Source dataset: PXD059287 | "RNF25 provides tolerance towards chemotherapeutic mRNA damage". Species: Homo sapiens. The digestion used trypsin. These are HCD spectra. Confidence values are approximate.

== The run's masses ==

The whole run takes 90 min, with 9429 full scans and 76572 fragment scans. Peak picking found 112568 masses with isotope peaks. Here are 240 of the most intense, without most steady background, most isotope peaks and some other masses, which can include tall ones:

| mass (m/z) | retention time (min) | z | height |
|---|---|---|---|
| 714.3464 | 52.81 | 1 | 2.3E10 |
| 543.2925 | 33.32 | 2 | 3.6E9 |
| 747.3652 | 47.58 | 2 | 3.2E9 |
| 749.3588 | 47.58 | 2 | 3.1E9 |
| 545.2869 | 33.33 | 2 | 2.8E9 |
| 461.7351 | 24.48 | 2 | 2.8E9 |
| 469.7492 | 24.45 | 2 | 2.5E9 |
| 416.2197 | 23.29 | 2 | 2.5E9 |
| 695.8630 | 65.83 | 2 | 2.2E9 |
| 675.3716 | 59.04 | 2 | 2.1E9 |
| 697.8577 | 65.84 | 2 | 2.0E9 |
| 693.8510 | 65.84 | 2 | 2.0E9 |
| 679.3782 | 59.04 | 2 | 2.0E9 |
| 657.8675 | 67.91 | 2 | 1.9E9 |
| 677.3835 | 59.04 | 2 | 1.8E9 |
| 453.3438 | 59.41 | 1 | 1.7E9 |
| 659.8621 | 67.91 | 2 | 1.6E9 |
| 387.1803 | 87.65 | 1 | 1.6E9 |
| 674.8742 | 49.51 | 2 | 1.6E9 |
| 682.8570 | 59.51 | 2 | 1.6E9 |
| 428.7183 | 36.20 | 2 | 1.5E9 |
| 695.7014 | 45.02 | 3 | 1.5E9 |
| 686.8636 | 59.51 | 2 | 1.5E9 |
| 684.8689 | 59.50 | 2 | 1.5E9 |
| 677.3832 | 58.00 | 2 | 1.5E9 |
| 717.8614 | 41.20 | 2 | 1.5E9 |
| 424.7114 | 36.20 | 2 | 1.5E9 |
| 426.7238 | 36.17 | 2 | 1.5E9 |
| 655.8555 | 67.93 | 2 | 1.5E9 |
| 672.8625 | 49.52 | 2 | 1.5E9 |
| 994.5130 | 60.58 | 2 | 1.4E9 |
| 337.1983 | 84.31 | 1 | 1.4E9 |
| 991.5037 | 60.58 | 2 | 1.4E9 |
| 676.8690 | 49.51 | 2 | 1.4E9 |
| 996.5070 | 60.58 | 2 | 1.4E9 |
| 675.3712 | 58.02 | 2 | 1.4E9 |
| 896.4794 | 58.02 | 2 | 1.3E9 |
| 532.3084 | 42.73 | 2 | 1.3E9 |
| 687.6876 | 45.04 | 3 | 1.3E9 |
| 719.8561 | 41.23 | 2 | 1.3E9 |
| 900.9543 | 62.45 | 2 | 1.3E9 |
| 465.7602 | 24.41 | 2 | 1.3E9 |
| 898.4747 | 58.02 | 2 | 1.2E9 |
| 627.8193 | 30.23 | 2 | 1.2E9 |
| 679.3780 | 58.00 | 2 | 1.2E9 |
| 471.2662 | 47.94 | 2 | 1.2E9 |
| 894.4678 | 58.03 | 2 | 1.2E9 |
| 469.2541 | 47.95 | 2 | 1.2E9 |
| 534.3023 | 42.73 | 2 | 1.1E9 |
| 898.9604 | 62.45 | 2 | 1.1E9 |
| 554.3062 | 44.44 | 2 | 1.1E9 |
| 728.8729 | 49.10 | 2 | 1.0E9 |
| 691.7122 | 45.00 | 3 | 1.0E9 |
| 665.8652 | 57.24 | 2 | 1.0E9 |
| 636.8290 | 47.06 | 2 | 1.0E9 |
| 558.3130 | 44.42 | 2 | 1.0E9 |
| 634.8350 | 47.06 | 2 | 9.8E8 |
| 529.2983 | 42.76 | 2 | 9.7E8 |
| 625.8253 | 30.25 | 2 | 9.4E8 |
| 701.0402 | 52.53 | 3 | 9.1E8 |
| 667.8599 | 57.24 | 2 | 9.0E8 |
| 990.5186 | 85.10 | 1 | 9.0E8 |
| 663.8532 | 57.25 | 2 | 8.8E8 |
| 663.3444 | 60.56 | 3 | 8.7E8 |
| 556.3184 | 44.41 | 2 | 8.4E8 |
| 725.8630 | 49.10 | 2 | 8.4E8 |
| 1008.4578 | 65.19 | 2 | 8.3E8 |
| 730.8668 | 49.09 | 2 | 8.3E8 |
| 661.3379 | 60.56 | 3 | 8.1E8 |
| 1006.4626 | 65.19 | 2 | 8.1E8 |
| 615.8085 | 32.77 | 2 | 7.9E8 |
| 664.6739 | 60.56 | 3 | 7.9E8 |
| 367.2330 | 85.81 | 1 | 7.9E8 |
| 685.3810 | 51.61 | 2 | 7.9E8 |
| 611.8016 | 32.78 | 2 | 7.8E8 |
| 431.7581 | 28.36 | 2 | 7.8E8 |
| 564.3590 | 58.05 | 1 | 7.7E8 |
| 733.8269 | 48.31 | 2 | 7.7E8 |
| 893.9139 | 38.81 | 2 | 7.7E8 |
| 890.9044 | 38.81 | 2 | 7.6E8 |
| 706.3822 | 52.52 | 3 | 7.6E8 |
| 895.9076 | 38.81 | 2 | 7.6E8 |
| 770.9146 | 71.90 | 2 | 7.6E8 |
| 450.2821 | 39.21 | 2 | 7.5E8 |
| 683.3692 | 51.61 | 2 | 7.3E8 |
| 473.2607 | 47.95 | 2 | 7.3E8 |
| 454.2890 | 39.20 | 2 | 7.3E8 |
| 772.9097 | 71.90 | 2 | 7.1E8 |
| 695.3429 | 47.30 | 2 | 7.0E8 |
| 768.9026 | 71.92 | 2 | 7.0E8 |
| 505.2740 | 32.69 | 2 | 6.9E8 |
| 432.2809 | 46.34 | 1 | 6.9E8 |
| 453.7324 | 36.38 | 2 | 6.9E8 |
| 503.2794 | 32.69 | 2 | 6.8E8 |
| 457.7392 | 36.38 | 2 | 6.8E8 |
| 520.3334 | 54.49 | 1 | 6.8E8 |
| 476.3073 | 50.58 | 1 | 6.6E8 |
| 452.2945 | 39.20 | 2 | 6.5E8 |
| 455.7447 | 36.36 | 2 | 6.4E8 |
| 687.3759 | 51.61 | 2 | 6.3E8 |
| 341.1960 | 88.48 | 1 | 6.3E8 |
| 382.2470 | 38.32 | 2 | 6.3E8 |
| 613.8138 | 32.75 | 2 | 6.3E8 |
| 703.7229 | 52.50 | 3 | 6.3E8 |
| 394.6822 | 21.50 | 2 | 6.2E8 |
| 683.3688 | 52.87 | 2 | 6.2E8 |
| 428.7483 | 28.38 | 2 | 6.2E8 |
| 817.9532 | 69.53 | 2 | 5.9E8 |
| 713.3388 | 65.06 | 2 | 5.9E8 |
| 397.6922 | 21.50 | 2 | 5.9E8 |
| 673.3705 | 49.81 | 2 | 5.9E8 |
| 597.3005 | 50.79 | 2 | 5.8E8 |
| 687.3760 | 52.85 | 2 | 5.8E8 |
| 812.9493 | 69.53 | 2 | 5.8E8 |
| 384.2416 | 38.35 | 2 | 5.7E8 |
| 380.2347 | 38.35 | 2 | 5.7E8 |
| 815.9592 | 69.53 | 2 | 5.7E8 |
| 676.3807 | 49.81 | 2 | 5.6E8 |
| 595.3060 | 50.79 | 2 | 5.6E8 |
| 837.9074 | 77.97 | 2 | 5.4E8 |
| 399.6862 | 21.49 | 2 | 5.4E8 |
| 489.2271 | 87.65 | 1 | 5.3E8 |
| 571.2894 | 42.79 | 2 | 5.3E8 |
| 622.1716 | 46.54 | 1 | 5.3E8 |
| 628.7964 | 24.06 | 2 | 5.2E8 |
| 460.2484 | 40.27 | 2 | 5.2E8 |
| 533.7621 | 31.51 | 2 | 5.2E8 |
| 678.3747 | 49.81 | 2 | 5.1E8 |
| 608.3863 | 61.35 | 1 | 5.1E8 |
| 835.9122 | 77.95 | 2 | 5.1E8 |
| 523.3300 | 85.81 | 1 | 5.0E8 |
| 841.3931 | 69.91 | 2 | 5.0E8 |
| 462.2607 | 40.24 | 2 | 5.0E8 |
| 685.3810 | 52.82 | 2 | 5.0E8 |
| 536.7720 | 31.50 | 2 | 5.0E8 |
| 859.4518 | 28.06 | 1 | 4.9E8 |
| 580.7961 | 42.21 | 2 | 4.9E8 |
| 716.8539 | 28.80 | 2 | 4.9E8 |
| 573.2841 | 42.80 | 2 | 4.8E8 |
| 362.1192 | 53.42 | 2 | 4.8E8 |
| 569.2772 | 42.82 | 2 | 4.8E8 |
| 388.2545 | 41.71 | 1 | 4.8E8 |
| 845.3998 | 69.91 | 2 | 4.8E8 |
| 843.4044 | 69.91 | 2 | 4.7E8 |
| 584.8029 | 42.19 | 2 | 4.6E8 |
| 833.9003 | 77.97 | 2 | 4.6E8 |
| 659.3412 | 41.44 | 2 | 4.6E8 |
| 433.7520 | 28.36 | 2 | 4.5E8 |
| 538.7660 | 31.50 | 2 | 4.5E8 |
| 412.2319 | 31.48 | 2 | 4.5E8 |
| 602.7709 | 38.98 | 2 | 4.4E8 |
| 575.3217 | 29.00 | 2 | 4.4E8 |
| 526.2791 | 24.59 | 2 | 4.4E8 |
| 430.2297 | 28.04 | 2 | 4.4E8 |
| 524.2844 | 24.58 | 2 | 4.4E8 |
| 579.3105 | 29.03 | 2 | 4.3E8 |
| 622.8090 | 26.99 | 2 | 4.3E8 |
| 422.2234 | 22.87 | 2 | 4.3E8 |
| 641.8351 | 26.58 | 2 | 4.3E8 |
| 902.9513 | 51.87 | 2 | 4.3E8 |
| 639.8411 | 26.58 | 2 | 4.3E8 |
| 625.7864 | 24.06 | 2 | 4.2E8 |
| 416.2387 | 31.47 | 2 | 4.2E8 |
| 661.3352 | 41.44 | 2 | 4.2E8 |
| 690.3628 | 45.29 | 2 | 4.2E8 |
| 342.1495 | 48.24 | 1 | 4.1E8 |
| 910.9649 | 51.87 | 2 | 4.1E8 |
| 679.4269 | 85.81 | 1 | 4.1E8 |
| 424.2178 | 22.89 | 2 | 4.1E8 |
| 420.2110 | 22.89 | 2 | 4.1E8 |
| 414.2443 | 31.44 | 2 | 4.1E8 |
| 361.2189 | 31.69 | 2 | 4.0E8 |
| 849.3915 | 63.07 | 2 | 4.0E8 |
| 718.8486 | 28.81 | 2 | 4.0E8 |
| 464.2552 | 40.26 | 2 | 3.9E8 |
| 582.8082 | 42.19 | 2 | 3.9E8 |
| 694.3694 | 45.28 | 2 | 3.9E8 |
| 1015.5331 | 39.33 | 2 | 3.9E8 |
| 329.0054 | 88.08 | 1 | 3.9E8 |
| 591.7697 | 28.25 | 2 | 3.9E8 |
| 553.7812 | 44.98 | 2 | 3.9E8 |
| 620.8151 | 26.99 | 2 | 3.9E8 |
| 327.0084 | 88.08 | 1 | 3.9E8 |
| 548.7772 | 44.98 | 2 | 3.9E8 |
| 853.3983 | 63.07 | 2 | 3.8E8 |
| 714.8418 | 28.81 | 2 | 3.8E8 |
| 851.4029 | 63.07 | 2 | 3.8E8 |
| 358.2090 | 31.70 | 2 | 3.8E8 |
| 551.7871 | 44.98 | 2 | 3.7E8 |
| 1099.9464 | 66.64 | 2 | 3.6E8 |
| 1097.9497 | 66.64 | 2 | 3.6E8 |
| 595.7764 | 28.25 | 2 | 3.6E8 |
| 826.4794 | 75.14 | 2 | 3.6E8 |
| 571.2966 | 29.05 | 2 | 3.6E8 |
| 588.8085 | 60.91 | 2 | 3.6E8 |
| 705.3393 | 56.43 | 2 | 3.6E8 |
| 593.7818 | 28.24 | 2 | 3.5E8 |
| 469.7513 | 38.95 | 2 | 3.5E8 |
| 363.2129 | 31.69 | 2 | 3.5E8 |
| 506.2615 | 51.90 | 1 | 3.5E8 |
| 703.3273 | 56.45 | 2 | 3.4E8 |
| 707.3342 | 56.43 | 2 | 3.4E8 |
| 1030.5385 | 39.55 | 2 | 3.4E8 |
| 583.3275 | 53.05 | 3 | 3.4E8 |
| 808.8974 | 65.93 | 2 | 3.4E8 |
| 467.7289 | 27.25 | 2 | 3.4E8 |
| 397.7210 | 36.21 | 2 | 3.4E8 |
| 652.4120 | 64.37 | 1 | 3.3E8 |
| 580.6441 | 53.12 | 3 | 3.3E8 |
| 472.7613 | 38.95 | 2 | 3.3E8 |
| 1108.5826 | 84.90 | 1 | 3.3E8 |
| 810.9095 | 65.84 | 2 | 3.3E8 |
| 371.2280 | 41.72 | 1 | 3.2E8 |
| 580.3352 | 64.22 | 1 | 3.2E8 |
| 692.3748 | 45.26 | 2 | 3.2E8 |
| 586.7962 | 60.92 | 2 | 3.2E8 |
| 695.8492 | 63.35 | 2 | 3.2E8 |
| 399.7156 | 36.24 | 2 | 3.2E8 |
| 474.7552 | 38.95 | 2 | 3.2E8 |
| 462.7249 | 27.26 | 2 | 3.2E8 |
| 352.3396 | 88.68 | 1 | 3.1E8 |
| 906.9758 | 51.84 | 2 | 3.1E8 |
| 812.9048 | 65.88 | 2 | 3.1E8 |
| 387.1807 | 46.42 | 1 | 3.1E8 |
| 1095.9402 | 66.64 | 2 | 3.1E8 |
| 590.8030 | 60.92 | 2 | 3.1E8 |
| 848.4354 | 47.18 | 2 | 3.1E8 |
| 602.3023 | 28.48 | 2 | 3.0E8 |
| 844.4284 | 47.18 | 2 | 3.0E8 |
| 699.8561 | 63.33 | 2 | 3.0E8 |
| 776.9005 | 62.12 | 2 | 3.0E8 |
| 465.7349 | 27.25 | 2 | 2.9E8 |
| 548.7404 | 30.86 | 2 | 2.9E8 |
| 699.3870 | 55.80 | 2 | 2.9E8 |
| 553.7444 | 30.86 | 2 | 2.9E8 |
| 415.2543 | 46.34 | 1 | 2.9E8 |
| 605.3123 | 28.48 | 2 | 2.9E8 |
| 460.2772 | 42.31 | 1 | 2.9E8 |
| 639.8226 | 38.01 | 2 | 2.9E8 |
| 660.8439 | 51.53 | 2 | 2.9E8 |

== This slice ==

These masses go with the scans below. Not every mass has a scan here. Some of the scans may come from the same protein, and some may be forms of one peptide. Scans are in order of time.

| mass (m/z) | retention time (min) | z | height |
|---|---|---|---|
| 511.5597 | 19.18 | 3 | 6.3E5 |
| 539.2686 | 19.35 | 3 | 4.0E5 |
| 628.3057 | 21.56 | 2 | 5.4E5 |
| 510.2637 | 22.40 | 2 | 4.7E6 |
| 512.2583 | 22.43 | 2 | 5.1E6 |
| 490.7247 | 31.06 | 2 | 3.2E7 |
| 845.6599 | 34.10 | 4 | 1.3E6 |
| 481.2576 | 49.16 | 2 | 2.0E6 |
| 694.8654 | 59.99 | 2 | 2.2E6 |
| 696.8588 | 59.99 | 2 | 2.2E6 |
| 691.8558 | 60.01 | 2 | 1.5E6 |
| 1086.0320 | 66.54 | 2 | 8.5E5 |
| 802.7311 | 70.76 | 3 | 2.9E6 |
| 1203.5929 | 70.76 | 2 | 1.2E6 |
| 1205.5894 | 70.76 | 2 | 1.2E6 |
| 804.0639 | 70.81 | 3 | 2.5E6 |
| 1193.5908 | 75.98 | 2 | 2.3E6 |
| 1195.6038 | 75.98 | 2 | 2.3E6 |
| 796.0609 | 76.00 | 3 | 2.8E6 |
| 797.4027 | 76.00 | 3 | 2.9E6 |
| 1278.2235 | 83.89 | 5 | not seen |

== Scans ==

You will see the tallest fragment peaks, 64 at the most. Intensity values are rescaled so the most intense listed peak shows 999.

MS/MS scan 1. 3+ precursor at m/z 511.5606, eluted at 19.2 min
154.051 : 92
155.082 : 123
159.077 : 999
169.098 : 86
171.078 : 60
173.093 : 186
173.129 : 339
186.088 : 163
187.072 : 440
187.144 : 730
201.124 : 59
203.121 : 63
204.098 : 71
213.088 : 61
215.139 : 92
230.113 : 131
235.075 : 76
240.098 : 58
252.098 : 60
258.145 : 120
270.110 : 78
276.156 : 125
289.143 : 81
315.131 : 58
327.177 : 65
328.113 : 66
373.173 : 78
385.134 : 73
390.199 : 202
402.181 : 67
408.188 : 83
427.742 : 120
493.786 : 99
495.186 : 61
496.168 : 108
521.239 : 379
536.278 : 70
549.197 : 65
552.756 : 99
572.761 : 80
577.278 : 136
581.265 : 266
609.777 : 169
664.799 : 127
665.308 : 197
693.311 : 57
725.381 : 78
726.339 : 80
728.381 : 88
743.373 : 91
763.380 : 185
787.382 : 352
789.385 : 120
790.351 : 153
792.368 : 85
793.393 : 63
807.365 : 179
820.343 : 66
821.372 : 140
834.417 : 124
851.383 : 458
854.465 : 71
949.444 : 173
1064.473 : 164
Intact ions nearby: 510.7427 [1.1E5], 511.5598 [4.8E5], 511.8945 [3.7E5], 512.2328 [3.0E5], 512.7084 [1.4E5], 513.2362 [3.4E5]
Peak labels:
276.16 y2
390.20 y3
521.24 y4
763.38 y5
834.42 y6
949.44 y7
1064.47 y8
581.27 y9²⁺
609.78 y10²⁺
187.07 b2
315.13 b3
258.15 y2-H2O
373.17 y3-NH3
664.80 y11-H2O²⁺
159.08 a2
270.11 internal GPD
328.11 internal PDD
385.13 internal GPDD
Candidate peptides:
1. DAQGPDDAK[GG]MNEK | 99%
Source protein: Sister chromatid cohesion protein PDS5 homolog B (PDS5B, Q9NTI5)

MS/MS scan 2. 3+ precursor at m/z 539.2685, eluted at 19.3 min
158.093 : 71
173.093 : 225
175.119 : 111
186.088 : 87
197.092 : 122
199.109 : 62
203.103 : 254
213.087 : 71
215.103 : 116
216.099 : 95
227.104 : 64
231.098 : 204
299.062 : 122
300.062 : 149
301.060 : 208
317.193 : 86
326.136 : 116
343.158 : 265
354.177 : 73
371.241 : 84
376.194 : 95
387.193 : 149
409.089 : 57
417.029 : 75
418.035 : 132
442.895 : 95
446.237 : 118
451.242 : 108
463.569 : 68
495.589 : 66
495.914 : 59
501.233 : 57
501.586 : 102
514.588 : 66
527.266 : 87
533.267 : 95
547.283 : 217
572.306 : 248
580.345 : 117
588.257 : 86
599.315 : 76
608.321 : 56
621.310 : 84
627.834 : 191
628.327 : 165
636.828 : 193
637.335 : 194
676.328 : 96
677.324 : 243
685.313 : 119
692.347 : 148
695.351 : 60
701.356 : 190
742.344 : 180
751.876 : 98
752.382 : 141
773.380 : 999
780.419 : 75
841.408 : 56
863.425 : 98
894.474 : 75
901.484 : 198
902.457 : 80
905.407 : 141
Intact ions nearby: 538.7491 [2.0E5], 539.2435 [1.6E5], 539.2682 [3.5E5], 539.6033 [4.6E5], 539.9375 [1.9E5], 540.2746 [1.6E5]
Peak labels:
175.12 y1
317.19 y3
446.24 y4
547.28 y5
676.33 y6
773.38 y7
387.19 y7²⁺
901.48 y8
451.24 y8²⁺
572.31 y9²⁺
636.83 y10²⁺
701.36 y11²⁺
751.88 y12²⁺
501.59 y12³⁺
215.10 b2
158.09 y1-NH3
627.83 y10-H2O²⁺
628.33 y10-NH3²⁺
692.35 y11-H2O²⁺
197.09 b2-H2O
326.14 b3-H2O
533.27 precursor-H2O³⁺
199.11 internal PE-CO
203.10 internal TE-CO
213.09 internal TE-H2O
227.10 internal PE
231.10 internal TE
371.24 internal K[GG]K
501.23 internal EEK[GG]
637.34 y10²⁺ isotope
752.38 y12²⁺ isotope
Candidate peptides:
1. [Acetyl]-ATEEK[GG]KPETEAAR | 95%
Source protein: WD repeat-containing protein 5 (WDR5, P61964)

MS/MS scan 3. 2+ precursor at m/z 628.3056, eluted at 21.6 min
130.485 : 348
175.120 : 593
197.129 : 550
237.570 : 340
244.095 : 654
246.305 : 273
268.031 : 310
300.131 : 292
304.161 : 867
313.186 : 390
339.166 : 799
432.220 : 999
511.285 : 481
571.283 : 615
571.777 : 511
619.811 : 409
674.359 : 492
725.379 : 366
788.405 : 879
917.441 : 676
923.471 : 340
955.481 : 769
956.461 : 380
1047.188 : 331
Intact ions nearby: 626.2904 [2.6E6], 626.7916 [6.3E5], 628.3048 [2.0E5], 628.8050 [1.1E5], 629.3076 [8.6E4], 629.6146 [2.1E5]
Peak labels:
175.12 y1
304.16 y2
432.22 y3
674.36 y4
788.41 y5
917.44 y6
339.17 b3
197.13 a2
244.10 internal NE
Candidate peptides:
1. [Gln->pyro-Glu]-QLNENK[GG]QER | 95%
Source protein: Splicing factor U2AF 65 kDa subunit (U2AF2, P26368)

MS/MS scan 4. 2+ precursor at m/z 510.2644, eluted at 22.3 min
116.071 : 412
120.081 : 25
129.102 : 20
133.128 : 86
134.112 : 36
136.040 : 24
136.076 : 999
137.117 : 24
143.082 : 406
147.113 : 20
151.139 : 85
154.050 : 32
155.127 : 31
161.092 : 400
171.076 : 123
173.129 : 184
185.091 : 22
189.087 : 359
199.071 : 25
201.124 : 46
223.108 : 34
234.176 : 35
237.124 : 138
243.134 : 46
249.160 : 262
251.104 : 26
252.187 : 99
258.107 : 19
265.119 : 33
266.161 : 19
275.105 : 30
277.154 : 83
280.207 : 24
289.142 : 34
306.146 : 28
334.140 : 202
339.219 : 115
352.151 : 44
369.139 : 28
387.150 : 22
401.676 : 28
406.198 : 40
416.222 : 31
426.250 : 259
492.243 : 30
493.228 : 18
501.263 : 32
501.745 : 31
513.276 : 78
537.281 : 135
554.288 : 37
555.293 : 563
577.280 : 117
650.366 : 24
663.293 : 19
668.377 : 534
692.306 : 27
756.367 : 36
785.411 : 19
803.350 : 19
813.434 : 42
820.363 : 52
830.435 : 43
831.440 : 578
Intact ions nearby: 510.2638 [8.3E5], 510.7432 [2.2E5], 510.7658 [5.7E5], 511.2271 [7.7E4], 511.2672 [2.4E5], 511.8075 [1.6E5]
Peak labels:
151.14 y1
252.19 y2
339.22 y3
426.25 y4
555.29 y5
668.38 y6
831.44 y7
416.22 y7²⁺
189.09 b2
352.15 b3
133.13 y1-H2O
134.11 y1-NH3
234.18 y2-H2O
537.28 y5-H2O
650.37 y6-H2O
813.43 y7-H2O
171.08 b2-H2O
334.14 b3-H2O
663.29 b6-H2O
161.09 a2
501.26 precursor-H2O²⁺
501.75 precursor-NH3²⁺
237.12 internal TY-CO
243.13 internal IE
249.16 internal YI-CO
265.12 internal TY
277.15 internal YI
406.20 internal YIE
493.23 internal YIES
136.08 immonium Y
Candidate peptides:
1. STYIESSTK[Label:2H(4)] | 99%
Source protein: Putative lipid scramblase CLPTM1 (CLPTM1, O96005)

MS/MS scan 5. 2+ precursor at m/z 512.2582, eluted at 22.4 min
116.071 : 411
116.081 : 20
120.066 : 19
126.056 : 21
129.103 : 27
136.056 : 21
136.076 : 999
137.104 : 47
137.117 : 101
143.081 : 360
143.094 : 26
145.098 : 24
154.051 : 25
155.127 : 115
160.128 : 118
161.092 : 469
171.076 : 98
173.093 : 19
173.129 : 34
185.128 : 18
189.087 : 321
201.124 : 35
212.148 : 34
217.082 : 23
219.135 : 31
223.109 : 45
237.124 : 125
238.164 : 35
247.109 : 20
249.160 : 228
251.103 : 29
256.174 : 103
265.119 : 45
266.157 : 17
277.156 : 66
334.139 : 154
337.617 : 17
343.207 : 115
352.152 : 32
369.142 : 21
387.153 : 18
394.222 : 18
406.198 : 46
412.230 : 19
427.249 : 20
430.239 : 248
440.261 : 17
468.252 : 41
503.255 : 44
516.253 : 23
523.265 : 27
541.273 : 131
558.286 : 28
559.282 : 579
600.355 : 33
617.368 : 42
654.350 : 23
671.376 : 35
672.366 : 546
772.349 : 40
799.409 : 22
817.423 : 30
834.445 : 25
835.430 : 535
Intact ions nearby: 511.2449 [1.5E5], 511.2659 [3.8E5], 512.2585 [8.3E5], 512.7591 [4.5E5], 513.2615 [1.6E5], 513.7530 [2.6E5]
Compared with scan 4, the neutral mass is about 3.99 Da heavier. Recurring here: scan 4's b2 and b3. Moved by the same mass: scan 4's y1 to 155.13, y2 to 256.17, y3 to 343.21, y4 to 430.24, y5 to 559.28.
Peak labels:
155.13 y1
256.17 y2
343.21 y3
430.24 y4
559.28 y5
672.37 y6
835.43 y7
189.09 b2
352.15 b3
137.12 y1-H2O
238.16 y2-H2O
412.23 y4-H2O
541.27 y5-H2O
654.35 y6-H2O
817.42 y7-H2O
171.08 b2-H2O
334.14 b3-H2O
161.09 a2
503.26 precursor-H2O²⁺
217.08 internal ES
237.12 internal TY-CO
247.11 internal TY-H2O
249.16 internal YI-CO
265.12 internal TY
277.16 internal YI
406.20 internal YIE
136.08 immonium Y
Candidate peptides:
1. STYIESSTK[Label:13C(6)15N(2)] | 99%
Source protein: Putative lipid scramblase CLPTM1 (CLPTM1, O96005)

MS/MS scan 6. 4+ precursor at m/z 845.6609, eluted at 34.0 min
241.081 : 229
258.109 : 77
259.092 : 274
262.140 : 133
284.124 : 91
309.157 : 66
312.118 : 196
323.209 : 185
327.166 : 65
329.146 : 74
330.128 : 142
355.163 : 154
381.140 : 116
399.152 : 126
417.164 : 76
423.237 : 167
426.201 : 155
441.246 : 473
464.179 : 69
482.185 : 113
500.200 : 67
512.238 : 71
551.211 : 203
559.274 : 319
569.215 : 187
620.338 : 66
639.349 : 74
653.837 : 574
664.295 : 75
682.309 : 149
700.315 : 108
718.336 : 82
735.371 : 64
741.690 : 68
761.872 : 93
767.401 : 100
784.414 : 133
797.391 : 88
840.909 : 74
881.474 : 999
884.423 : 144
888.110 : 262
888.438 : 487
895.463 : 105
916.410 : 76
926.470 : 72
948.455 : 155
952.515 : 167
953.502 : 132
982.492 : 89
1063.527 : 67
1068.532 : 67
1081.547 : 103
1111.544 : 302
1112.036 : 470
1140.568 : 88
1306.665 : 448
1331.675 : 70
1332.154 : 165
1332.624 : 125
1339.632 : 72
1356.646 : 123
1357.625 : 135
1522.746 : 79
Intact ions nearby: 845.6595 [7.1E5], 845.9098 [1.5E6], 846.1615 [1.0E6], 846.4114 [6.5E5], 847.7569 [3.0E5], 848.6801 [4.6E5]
Peak labels:
262.14 y2
559.27 y5
784.41 y7
881.47 y8
441.25 y8²⁺
952.52 y9
1081.55 y10
1306.67 y12
653.84 y12²⁺
1522.75 y14
761.87 y14²⁺
797.39 y15²⁺
840.91 y16²⁺
884.42 y17²⁺
948.46 y19²⁺
1111.54 y22²⁺
1331.68 y25²⁺
888.11 y25³⁺
259.09 b2
330.13 b3
417.16 b4
718.34 b7
916.41 b9
1356.65 b12
767.40 y7-NH3
1063.53 y10-H2O
241.08 b2-H2O
312.12 b3-H2O
399.15 b4-H2O
500.20 b5-H2O
700.32 b7-H2O
1140.57 b10-H2O
1339.63 b12-NH3
888.44 a9
258.11 internal QE
309.16 internal PTQ-H2O
323.21 internal PPK
327.17 internal PTQ
329.15 internal QEA
355.16 internal EPQ
426.20 internal PQEA
620.34 internal PPKPAE
639.35 internal PTK[GG]PT
Candidate peptides:
1. EEASTSLPTK[GG]PTQGASSASEPQEAPPKPAEDK | 99%
Source protein: Putative lipid scramblase CLPTM1 (CLPTM1, O96005)

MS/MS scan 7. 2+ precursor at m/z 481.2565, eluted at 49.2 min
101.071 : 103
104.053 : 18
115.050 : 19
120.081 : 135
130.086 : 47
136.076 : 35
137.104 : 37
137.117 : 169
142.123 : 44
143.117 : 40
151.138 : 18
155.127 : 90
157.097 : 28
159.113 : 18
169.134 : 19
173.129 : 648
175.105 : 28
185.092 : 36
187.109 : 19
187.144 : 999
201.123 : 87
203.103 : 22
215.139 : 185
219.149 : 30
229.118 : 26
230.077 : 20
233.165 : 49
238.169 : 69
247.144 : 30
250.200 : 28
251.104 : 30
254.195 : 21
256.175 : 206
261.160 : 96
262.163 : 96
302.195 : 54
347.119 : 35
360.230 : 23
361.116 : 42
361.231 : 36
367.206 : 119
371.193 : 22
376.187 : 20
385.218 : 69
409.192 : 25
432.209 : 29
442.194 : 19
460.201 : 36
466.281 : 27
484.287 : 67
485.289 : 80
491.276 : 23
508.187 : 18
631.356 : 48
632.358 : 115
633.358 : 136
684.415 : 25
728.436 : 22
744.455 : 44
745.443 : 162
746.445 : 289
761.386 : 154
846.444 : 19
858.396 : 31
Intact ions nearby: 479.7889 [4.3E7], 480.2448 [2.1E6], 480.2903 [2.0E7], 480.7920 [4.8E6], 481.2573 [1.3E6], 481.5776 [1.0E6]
Peak labels: no assignments
Candidate peptides: unidentified

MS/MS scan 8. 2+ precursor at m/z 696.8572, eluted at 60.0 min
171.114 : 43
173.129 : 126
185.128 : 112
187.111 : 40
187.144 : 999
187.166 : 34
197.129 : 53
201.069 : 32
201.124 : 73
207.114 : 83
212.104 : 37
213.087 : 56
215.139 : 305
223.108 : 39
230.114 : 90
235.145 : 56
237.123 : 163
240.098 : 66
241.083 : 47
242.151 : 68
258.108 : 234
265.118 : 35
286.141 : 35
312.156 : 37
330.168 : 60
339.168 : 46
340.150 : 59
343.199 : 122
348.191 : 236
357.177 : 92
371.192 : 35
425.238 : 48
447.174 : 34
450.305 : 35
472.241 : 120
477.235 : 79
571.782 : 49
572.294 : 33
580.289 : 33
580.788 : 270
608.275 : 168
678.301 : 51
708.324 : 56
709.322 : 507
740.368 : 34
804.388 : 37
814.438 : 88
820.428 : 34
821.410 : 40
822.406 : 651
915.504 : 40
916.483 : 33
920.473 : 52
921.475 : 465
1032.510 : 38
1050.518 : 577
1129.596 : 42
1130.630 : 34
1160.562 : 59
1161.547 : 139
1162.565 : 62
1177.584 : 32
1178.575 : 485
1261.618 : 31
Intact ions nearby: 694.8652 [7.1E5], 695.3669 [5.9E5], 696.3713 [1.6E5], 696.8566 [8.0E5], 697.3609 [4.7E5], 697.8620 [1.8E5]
Peak labels:
185.13 y1
348.19 y2
477.24 y3
608.28 y4
709.32 y5
822.41 y6
921.48 y7
1050.52 y8
1178.58 y9
215.14 b2
343.20 b3
472.24 b4
916.48 b8
1032.51 y8-H2O
1160.56 y9-H2O
1161.55 y9-NH3
580.79 y9-H2O²⁺
197.13 b2-H2O
187.14 a2
230.11 internal QE-CO
240.10 internal QE-H2O
242.15 internal LQ
258.11 internal QE
339.17 internal QEV-H2O
357.18 internal QEV
371.19 internal LQE
Candidate peptides:
1. TLQEVLTMEYR[Label:13C(6)15N(4)] | 99%
Source protein: 3-hydroxyisobutyryl-CoA hydrolase, mitochondrial (HIBCH, Q6NVY1)

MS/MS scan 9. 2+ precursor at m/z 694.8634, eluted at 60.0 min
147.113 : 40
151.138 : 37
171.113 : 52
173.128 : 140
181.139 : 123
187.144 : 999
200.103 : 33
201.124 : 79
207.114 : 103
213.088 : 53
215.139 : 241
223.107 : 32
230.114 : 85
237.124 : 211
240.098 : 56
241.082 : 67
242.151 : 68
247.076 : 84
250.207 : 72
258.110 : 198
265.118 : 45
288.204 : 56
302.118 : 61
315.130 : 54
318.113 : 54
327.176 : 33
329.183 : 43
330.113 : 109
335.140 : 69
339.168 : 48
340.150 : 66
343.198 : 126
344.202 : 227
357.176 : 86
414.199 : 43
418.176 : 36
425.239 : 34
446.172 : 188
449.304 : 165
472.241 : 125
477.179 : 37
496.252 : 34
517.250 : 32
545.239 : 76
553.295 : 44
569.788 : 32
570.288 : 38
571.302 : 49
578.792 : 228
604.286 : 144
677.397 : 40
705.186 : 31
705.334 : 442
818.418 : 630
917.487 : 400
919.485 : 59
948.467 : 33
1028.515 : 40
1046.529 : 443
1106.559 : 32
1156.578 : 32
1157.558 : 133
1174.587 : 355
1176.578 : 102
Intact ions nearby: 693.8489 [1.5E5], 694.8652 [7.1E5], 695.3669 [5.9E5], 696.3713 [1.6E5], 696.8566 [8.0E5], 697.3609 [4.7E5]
Relative to scan 8, the neutral mass is about 3.99 Da lighter. The peaks in common include that scan's b2, b3 and b4. Shifted by that mass: scan 8's y1 to 181.14, y2 to 344.20, y4 to 604.29, y5 to 705.33, y6 to 818.42.
Peak labels:
181.14 y1
344.20 y2
604.29 y4
705.33 y5
818.42 y6
917.49 y7
1046.53 y8
1174.59 y9
215.14 b2
343.20 b3
472.24 b4
327.18 y2-NH3
1156.58 y9-H2O
1157.56 y9-NH3
578.79 y9-H2O²⁺
553.30 b5-H2O
187.14 a2
230.11 internal QE-CO
240.10 internal QE-H2O
242.15 internal LQ
258.11 internal QE
339.17 internal QEV-H2O
357.18 internal QEV
Candidate peptides:
1. TLQEVLTMEYR[Label:13C(6)] | 99%
Source protein: 3-hydroxyisobutyryl-CoA hydrolase, mitochondrial (HIBCH, Q6NVY1)

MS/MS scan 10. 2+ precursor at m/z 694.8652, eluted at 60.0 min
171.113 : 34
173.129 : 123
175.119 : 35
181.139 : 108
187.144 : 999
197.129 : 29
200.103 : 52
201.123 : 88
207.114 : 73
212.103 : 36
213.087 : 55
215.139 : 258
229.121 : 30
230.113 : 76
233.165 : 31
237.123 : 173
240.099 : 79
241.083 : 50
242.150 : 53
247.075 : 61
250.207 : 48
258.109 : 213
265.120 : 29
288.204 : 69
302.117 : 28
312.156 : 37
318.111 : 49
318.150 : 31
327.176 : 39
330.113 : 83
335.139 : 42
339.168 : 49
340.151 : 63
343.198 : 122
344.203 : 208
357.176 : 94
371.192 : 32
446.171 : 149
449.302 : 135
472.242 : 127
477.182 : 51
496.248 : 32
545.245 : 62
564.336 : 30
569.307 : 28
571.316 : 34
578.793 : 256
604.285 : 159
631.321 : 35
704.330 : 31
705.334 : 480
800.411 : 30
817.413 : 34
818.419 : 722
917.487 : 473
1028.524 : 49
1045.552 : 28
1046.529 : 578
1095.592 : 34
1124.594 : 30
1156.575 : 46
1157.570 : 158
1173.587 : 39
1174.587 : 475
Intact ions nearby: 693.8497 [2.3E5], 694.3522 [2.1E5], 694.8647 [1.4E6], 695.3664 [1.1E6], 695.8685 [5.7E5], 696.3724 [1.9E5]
The same precursor as scan 9 and at about the same time. Recurring here: scan 9's y1, y2, y4, y5, y6, y7, y8 and y9.
Peak labels:
181.14 y1
344.20 y2
604.29 y4
705.33 y5
818.42 y6
917.49 y7
1046.53 y8
1174.59 y9
215.14 b2
343.20 b3
472.24 b4
327.18 y2-NH3
800.41 y6-H2O
1028.52 y8-H2O
1156.58 y9-H2O
1157.57 y9-NH3
578.79 y9-H2O²⁺
197.13 b2-H2O
187.14 a2
201.12 internal EV-CO
229.12 internal EV
230.11 internal QE-CO
240.10 internal QE-H2O
242.15 internal LQ
258.11 internal QE
339.17 internal QEV-H2O
357.18 internal QEV
371.19 internal LQE
Candidate peptides:
1. TLQEVLTMEYR[Label:13C(6)] | 99%
Source protein: 3-hydroxyisobutyryl-CoA hydrolase, mitochondrial (HIBCH, Q6NVY1)

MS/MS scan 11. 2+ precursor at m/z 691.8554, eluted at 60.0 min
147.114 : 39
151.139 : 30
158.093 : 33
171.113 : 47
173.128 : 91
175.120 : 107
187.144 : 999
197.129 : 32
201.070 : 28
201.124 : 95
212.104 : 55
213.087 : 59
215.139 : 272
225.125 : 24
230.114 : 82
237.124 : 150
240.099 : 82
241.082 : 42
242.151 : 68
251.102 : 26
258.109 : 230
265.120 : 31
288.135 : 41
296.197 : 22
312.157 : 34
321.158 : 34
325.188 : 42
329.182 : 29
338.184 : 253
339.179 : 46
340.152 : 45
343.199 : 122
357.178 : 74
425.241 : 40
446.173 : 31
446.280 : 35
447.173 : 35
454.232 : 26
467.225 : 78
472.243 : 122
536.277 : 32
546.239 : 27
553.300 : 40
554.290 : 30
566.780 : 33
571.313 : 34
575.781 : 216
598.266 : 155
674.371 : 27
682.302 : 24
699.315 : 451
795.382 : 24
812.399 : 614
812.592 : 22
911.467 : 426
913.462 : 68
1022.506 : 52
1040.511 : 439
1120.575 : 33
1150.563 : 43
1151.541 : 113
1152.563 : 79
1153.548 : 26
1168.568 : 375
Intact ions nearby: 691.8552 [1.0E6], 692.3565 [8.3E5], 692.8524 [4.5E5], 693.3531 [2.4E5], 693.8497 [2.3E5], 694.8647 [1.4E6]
Against scan 9, this peptide measures about 6.02 Da lighter. Recurring here: scan 9's b2, b3 and b4. Moved by the same mass: that scan's y1 to 175.12, y2 to 338.18, y4 to 598.27, y5 to 699.32, y6 to 812.40.
Peak labels:
175.12 y1
338.18 y2
467.23 y3
598.27 y4
699.32 y5
812.40 y6
911.47 y7
1040.51 y8
1168.57 y9
215.14 b2
343.20 b3
472.24 b4
571.31 b5
158.09 y1-NH3
321.16 y2-NH3
1022.51 y8-H2O
1150.56 y9-H2O
1151.54 y9-NH3
575.78 y9-H2O²⁺
197.13 b2-H2O
325.19 b3-H2O
454.23 b4-H2O
553.30 b5-H2O
187.14 a2
230.11 internal QE-CO
240.10 internal QE-H2O
242.15 internal LQ
258.11 internal QE
357.18 internal QEV
Candidate peptides:
1. TLQEVLTMEYR | 99%
Source protein: 3-hydroxyisobutyryl-CoA hydrolase, mitochondrial (HIBCH, Q6NVY1)

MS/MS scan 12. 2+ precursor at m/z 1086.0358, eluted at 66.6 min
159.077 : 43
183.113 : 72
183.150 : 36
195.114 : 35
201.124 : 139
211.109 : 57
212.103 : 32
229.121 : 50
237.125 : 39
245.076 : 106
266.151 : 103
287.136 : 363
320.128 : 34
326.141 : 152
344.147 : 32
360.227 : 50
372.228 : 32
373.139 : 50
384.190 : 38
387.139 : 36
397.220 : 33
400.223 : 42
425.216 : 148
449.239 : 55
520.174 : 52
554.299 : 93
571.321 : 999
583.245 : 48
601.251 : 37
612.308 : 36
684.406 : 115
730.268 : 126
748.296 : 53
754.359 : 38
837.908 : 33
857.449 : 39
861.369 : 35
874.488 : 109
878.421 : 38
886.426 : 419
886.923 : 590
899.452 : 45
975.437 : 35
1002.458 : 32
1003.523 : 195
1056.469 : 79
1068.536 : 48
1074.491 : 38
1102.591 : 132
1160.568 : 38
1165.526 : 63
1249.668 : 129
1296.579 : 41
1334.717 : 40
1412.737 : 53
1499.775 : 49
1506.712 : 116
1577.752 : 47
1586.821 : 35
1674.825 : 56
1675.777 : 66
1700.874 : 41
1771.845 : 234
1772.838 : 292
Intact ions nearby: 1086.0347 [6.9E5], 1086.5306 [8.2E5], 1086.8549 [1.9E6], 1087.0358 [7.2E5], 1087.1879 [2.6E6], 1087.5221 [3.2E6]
Peak labels:
449.24 y4
612.31 y5
1002.46 y8
1165.53 y9
1296.58 y10
1506.71 y12
1577.75 y13
1674.83 y14
837.91 y14²⁺
1771.85 y15
886.43 y15²⁺
159.08 b2
287.14 b3
400.22 b4
372.23 a4
266.15 internal PPA
886.92 y15²⁺ isotope
1772.84 y15 isotope
Candidate peptides:
1. TGQIPPAPIMYENFYSSQK | 99%
Source protein: Proline-serine-threonine phosphatase-interacting protein 2 (PSTPIP2, Q9H939)

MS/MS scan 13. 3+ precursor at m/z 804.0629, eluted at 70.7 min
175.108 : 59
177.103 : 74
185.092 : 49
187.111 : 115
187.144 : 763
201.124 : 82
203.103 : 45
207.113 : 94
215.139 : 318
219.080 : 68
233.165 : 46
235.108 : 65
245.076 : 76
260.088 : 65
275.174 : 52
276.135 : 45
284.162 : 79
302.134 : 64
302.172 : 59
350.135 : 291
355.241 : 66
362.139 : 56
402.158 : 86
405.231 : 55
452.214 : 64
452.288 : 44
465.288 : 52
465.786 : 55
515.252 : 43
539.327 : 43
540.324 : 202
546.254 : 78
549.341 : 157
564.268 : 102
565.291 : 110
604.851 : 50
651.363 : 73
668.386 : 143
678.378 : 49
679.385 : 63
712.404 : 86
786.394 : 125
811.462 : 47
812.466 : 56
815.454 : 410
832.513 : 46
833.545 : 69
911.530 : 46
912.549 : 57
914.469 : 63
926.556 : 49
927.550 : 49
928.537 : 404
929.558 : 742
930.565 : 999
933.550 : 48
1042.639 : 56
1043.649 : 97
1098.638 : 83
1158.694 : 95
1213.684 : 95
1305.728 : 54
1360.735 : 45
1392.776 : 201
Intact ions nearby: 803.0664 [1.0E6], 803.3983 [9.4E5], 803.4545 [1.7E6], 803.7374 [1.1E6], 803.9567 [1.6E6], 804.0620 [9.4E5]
Peak labels:
355.24 y3
540.32 y5
668.39 y6
815.45 y7
928.54 y8
1098.64 y10
1213.68 y11
1360.74 y12
187.11 b2
302.13 b3
465.29 y4-H2O
651.36 y6-NH3
Candidate peptides:
1. SVDETTQAM[Oxidation]AFDGIIFQGQSLK[Label:13C(6)15N(2)] | 90%
Source protein: Splicing factor U2AF 65 kDa subunit (U2AF2, P26368)

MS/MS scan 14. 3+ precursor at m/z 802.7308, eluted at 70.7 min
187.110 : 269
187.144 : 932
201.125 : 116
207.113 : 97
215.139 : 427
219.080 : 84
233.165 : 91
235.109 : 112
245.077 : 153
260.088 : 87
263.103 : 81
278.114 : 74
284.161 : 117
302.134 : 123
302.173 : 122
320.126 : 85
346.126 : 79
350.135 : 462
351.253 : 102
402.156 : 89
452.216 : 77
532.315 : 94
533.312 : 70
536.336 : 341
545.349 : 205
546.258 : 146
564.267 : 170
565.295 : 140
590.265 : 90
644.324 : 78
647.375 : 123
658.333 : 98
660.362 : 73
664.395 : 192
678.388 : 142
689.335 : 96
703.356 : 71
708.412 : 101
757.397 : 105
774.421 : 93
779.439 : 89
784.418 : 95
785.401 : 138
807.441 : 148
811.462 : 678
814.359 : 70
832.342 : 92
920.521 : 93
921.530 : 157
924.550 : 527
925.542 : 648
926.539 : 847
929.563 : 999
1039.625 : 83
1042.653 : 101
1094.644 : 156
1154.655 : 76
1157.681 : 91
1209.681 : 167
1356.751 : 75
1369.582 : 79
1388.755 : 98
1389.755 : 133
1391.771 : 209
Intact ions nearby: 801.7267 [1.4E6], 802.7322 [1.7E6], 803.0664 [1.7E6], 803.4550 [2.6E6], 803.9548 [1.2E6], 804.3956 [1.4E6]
Against scan 13, this peptide measures about 4.00 Da lighter. Shared peaks include scan 13's b2 and b3. Moved by the same mass: scan 13's y3 to 351.25, y5 to 536.34, y6 to 664.40, y7 to 811.46, y8 to 924.55.
Peak labels:
351.25 y3
536.34 y5
664.40 y6
811.46 y7
924.55 y8
1094.64 y10
1209.68 y11
1356.75 y12
187.11 b2
302.13 b3
647.38 y6-NH3
814.36 b8-H2O
320.13 internal FDG
346.13 internal DET
Candidate peptides:
1. SVDETTQAM[Oxidation]AFDGIIFQGQSLK[Label:2H(4)] | 99%
Source protein: Splicing factor U2AF 65 kDa subunit (U2AF2, P26368)

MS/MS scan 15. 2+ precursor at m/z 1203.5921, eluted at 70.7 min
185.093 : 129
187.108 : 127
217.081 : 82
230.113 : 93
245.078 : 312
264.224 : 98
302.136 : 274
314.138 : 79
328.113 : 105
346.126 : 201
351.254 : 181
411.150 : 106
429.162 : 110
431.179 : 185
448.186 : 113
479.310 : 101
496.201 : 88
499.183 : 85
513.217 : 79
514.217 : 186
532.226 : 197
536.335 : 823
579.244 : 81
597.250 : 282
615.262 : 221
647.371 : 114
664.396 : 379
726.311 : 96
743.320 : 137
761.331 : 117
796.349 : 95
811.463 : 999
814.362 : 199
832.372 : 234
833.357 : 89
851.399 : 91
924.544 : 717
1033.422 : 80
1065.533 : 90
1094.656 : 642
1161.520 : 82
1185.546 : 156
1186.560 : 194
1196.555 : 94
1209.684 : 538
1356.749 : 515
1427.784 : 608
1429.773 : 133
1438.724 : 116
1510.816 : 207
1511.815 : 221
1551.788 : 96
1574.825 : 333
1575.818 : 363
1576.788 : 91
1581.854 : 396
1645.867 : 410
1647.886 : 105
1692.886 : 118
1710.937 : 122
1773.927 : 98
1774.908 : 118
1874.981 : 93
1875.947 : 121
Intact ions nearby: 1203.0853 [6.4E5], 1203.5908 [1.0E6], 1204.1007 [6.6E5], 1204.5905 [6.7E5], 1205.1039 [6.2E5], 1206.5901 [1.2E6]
Same neutral mass as scan 14, in a different charge state and at about the same time. Recurring here: scan 14's y3, y5, y6, y7, y8, y10, y11 and y12.
Peak labels:
264.22 y2
351.25 y3
479.31 y4
536.34 y5
664.40 y6
811.46 y7
924.54 y8
1094.66 y10
1209.68 y11
1356.75 y12
1427.78 y13
1574.83 y14
1645.87 y15
1773.93 y16
1874.98 y17
187.11 b2
302.14 b3
431.18 b4
532.23 b5
761.33 b7
832.37 b8
647.37 y6-NH3
1510.82 y14-CH4SO
1581.85 y15-CH4SO
514.22 b5-H2O
615.26 b6-H2O
743.32 b7-H2O
814.36 b8-H2O
1033.42 b10-NH3
217.08 internal DE-CO
230.11 internal TQ
245.08 internal DE
328.11 internal DET-H2O
346.13 internal DET
448.19 internal TQAM[Oxidation]
1511.82 y14-CH4SO isotope
1575.82 y14 isotope
Candidate peptides:
1. SVDETTQAM[Oxidation]AFDGIIFQGQSLK[Label:2H(4)] | 99%
Source protein: Splicing factor U2AF 65 kDa subunit (U2AF2, P26368)

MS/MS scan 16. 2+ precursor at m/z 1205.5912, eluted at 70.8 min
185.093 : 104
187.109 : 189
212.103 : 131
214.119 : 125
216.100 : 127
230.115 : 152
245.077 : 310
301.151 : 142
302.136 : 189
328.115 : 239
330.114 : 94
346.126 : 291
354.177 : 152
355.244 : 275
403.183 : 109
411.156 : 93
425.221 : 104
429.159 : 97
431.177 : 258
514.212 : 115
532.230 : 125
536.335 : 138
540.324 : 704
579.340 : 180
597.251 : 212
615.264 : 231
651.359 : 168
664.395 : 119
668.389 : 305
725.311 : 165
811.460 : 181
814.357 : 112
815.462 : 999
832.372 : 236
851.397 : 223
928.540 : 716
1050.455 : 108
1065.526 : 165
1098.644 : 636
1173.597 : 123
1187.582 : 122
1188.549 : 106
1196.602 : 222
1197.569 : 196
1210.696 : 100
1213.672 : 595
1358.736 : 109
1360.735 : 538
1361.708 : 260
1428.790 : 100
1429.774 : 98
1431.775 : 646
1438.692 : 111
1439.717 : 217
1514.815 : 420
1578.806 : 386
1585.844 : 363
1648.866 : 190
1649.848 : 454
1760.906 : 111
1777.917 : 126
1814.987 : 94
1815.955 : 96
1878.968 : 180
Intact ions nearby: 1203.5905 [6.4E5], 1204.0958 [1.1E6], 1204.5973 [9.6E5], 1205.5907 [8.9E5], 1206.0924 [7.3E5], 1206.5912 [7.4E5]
The same neutral mass as scan 13, in a different charge state and at about the same time. Recurring here: that scan's y3, y5, y6, y7, y8, y10, y11 and y12.
Peak labels:
355.24 y3
540.32 y5
668.39 y6
815.46 y7
928.54 y8
1098.64 y10
1213.67 y11
1360.74 y12
1431.78 y13
1578.81 y14
1649.85 y15
1777.92 y16
1878.97 y17
187.11 b2
302.14 b3
431.18 b4
532.23 b5
832.37 b8
1050.46 b10
651.36 y6-NH3
1514.82 y14-CH4SO
1585.84 y15-CH4SO
1760.91 y16-NH3
514.21 b5-H2O
615.26 b6-H2O
814.36 b8-H2O
403.18 a4
1173.60 precursor-CH4SO²⁺
1196.60 precursor-H2O²⁺
212.10 internal TQ-H2O
216.10 internal QS
230.12 internal TQ
245.08 internal DE
301.15 internal TQA
328.12 internal DET-H2O
346.13 internal DET
Candidate peptides:
1. SVDETTQAM[Oxidation]AFDGIIFQGQSLK[Label:13C(6)15N(2)] | 99%
Source protein: Splicing factor U2AF 65 kDa subunit (U2AF2, P26368)

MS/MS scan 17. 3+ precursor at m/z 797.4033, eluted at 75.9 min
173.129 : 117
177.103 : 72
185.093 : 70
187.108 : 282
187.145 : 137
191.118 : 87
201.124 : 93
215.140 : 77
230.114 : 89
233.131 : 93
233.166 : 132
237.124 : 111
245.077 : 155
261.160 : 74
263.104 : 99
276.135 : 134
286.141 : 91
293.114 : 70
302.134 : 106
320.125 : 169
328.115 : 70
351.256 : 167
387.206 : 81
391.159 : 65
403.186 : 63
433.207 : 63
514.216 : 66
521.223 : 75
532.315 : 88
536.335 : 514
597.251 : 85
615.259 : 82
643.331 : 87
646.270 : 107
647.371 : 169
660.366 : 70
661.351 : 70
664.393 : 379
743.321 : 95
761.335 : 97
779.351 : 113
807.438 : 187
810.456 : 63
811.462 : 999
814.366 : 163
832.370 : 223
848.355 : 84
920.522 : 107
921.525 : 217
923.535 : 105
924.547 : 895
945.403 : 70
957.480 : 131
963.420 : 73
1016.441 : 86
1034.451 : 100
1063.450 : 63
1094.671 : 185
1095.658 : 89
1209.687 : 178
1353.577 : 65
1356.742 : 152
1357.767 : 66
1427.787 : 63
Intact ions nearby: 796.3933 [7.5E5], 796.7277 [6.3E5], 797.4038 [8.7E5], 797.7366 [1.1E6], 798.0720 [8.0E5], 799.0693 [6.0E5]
Relative to scan 15, the neutral mass is about 15.98 Da lighter. The peaks in common include scan 15's y5, y6, y7, y8, y10, y11, y12 and y13.
Peak labels:
351.26 y3
536.34 y5
664.39 y6
811.46 y7
924.55 y8
1094.67 y10
1209.69 y11
1356.74 y12
1427.79 y13
187.11 b2
302.13 b3
761.34 b7
832.37 b8
963.42 b9
1034.45 b10
1353.58 b13
647.37 y6-NH3
514.22 b5-H2O
615.26 b6-H2O
743.32 b7-H2O
814.37 b8-H2O
945.40 b9-H2O
1016.44 b10-H2O
173.13 internal SL-CO
201.12 internal SL
230.11 internal TQ
233.17 internal IF-CO
245.08 internal DE
261.16 internal IF
263.10 internal FD
276.14 internal FQ
286.14 internal DGI
320.13 internal FDG
391.16 internal AFDG
433.21 internal FDGI
Candidate peptides:
1. SVDETTQAMAFDGIIFQGQSLK[Label:2H(4)] | 99%
Source protein: Splicing factor U2AF 65 kDa subunit (U2AF2, P26368)

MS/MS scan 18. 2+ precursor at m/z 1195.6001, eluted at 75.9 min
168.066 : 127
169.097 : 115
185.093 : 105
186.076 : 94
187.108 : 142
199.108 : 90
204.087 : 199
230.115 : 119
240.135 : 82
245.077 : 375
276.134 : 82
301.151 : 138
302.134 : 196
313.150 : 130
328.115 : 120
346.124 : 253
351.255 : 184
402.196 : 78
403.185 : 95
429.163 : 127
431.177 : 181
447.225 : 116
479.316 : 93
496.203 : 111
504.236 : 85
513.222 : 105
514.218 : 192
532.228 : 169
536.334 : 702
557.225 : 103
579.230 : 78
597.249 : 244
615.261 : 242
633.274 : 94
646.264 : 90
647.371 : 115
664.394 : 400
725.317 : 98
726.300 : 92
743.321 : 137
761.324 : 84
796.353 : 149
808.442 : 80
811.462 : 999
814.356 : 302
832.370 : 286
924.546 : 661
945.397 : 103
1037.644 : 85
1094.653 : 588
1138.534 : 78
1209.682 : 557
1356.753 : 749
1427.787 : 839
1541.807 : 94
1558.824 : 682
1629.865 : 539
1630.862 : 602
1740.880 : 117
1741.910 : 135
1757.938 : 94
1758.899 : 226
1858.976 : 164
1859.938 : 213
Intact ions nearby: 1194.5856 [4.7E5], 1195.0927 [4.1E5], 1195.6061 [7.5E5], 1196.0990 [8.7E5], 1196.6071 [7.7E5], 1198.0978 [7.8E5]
Same neutral mass as scan 17, at another charge and at about the same time. Shared peaks include scan 17's y5, y6, y7, y8, y10, y11, y12 and y13.
Peak labels:
351.26 y3
479.32 y4
536.33 y5
664.39 y6
811.46 y7
924.55 y8
1037.64 y9
1094.65 y10
1209.68 y11
1356.75 y12
1427.79 y13
1558.82 y14
1629.87 y15
1757.94 y16
1858.98 y17
187.11 b2
302.13 b3
431.18 b4
532.23 b5
633.27 b6
761.32 b7
832.37 b8
647.37 y6-NH3
1541.81 y14-NH3
1740.88 y16-NH3
169.10 b2-H2O
514.22 b5-H2O
615.26 b6-H2O
743.32 b7-H2O
814.36 b8-H2O
945.40 b9-H2O
403.19 a4
230.12 internal TQ
245.08 internal DE
276.13 internal FQ
301.15 internal TQA
328.12 internal DET-H2O
346.12 internal DET
402.20 internal TTQA
1630.86 y15 isotope
Candidate peptides:
1. SVDETTQAMAFDGIIFQGQSLK[Label:2H(4)] | 99%
Source protein: Splicing factor U2AF 65 kDa subunit (U2AF2, P26368)

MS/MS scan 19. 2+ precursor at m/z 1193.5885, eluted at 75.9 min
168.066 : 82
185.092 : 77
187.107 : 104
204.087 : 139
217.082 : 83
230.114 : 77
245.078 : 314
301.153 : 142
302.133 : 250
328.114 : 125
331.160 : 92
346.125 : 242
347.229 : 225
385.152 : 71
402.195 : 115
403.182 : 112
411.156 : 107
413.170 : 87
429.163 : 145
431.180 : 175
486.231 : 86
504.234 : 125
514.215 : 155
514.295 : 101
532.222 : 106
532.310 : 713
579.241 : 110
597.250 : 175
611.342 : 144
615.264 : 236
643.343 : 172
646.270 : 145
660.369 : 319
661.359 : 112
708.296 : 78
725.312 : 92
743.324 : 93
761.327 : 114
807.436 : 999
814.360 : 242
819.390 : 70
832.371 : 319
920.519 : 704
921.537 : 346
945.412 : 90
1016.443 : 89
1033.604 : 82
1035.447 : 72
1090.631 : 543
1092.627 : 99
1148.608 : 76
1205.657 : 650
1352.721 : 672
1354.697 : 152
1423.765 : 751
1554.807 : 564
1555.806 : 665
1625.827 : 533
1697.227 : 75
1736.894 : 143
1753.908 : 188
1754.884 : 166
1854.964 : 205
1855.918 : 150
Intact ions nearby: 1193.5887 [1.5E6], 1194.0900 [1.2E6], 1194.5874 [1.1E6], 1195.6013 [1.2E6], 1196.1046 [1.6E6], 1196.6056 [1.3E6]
Compared with scan 18, the neutral mass is about 4.02 Da lighter. Recurring here: that scan's b2, b3, b4, b5, b7 and b8. Moved by the same mass: that scan's y3 to 347.23, y5 to 532.31, y6 to 660.37, y7 to 807.44, y8 to 920.52.
Peak labels:
347.23 y3
532.31 y5
660.37 y6
807.44 y7
920.52 y8
1033.60 y9
1090.63 y10
1205.66 y11
1352.72 y12
1423.77 y13
1554.81 y14
1625.83 y15
1753.91 y16
1854.96 y17
187.11 b2
302.13 b3
431.18 b4
532.22 b5
761.33 b7
832.37 b8
514.30 y5-H2O
643.34 y6-NH3
1736.89 y16-NH3
413.17 b4-H2O
514.22 b5-H2O
615.26 b6-H2O
743.32 b7-H2O
814.36 b8-H2O
945.41 b9-H2O
1016.44 b10-H2O
403.18 a4
504.23 a5
217.08 internal DE-CO
230.11 internal TQ
245.08 internal DE
301.15 internal TQA
328.11 internal DET-H2O
331.16 internal TTQ
346.13 internal DET
1555.81 y14 isotope
Candidate peptides:
1. SVDETTQAMAFDGIIFQGQSLK | 99%
Source protein: Splicing factor U2AF 65 kDa subunit (U2AF2, P26368)

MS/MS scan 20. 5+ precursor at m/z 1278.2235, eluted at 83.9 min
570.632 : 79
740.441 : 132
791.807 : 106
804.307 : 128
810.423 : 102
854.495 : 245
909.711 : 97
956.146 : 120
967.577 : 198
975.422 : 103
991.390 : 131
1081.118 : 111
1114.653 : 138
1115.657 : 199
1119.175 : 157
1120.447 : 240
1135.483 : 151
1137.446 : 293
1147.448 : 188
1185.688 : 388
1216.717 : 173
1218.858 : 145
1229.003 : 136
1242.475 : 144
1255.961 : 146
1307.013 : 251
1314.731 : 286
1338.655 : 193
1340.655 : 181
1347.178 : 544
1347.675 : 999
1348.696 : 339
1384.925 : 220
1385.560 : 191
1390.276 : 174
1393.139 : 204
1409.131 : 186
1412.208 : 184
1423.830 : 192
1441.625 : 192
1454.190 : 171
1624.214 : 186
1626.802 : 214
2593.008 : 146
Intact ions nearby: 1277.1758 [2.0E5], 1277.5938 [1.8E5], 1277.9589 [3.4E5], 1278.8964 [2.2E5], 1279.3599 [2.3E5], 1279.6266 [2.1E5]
Peak labels: no assignments
Candidate peptides: no reliable match

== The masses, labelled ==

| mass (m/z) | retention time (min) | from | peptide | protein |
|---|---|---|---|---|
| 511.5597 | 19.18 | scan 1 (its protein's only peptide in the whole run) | DAQGPDDAK[GG]MNEK | PDS5B (rests on one peptide) |
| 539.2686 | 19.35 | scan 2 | [Acetyl]-ATEEK[GG]KPETEAAR | WDR5 |
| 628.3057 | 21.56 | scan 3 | [Gln->pyro-Glu]-QLNENK[GG]QER | U2AF2 |
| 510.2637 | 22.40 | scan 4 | STYIESSTK[Label:2H(4)] | CLPTM1 |
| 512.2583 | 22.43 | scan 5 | STYIESSTK[Label:13C(6)15N(2)] | CLPTM1 |
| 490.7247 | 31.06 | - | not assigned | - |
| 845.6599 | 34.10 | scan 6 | EEASTSLPTK[GG]PTQGASSASEPQEAPPKPAEDK | CLPTM1 |
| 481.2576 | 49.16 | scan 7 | not assigned | - |
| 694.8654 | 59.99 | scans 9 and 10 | TLQEVLTMEYR[Label:13C(6)] | HIBCH |
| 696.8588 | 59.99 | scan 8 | TLQEVLTMEYR[Label:13C(6)15N(4)] | HIBCH |
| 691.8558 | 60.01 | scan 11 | TLQEVLTMEYR | HIBCH |
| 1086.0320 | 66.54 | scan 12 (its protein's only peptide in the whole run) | TGQIPPAPIMYENFYSSQK | PSTPIP2 (rests on one peptide) |
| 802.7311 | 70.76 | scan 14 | SVDETTQAM[Oxidation]AFDGIIFQGQSLK[Label:2H(4)] | U2AF2 |
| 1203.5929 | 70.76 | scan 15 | SVDETTQAM[Oxidation]AFDGIIFQGQSLK[Label:2H(4)] | U2AF2 |
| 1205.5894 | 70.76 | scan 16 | SVDETTQAM[Oxidation]AFDGIIFQGQSLK[Label:13C(6)15N(2)] | U2AF2 |
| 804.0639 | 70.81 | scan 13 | SVDETTQAM[Oxidation]AFDGIIFQGQSLK[Label:13C(6)15N(2)] | U2AF2 |
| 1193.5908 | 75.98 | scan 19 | SVDETTQAMAFDGIIFQGQSLK | U2AF2 |
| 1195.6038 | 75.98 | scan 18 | SVDETTQAMAFDGIIFQGQSLK[Label:2H(4)] | U2AF2 |
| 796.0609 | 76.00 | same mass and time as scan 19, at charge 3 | SVDETTQAMAFDGIIFQGQSLK | U2AF2 |
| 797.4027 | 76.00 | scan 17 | SVDETTQAMAFDGIIFQGQSLK[Label:2H(4)] | U2AF2 |
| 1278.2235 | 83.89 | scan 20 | not assigned | - |

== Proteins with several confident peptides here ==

- Scans 3, 13, 14, 15, 16, 17, 18 and 19: 2 peptides of Splicing factor U2AF 65 kDa subunit (U2AF2, P26368). These scans cover residues 10-18 and 204-225 of its 475 residues.
- Scans 4, 5 and 6: 2 peptides of Putative lipid scramblase CLPTM1 (CLPTM1, O96005). These scans cover residues 461-469 and 635-666 of its 669 residues.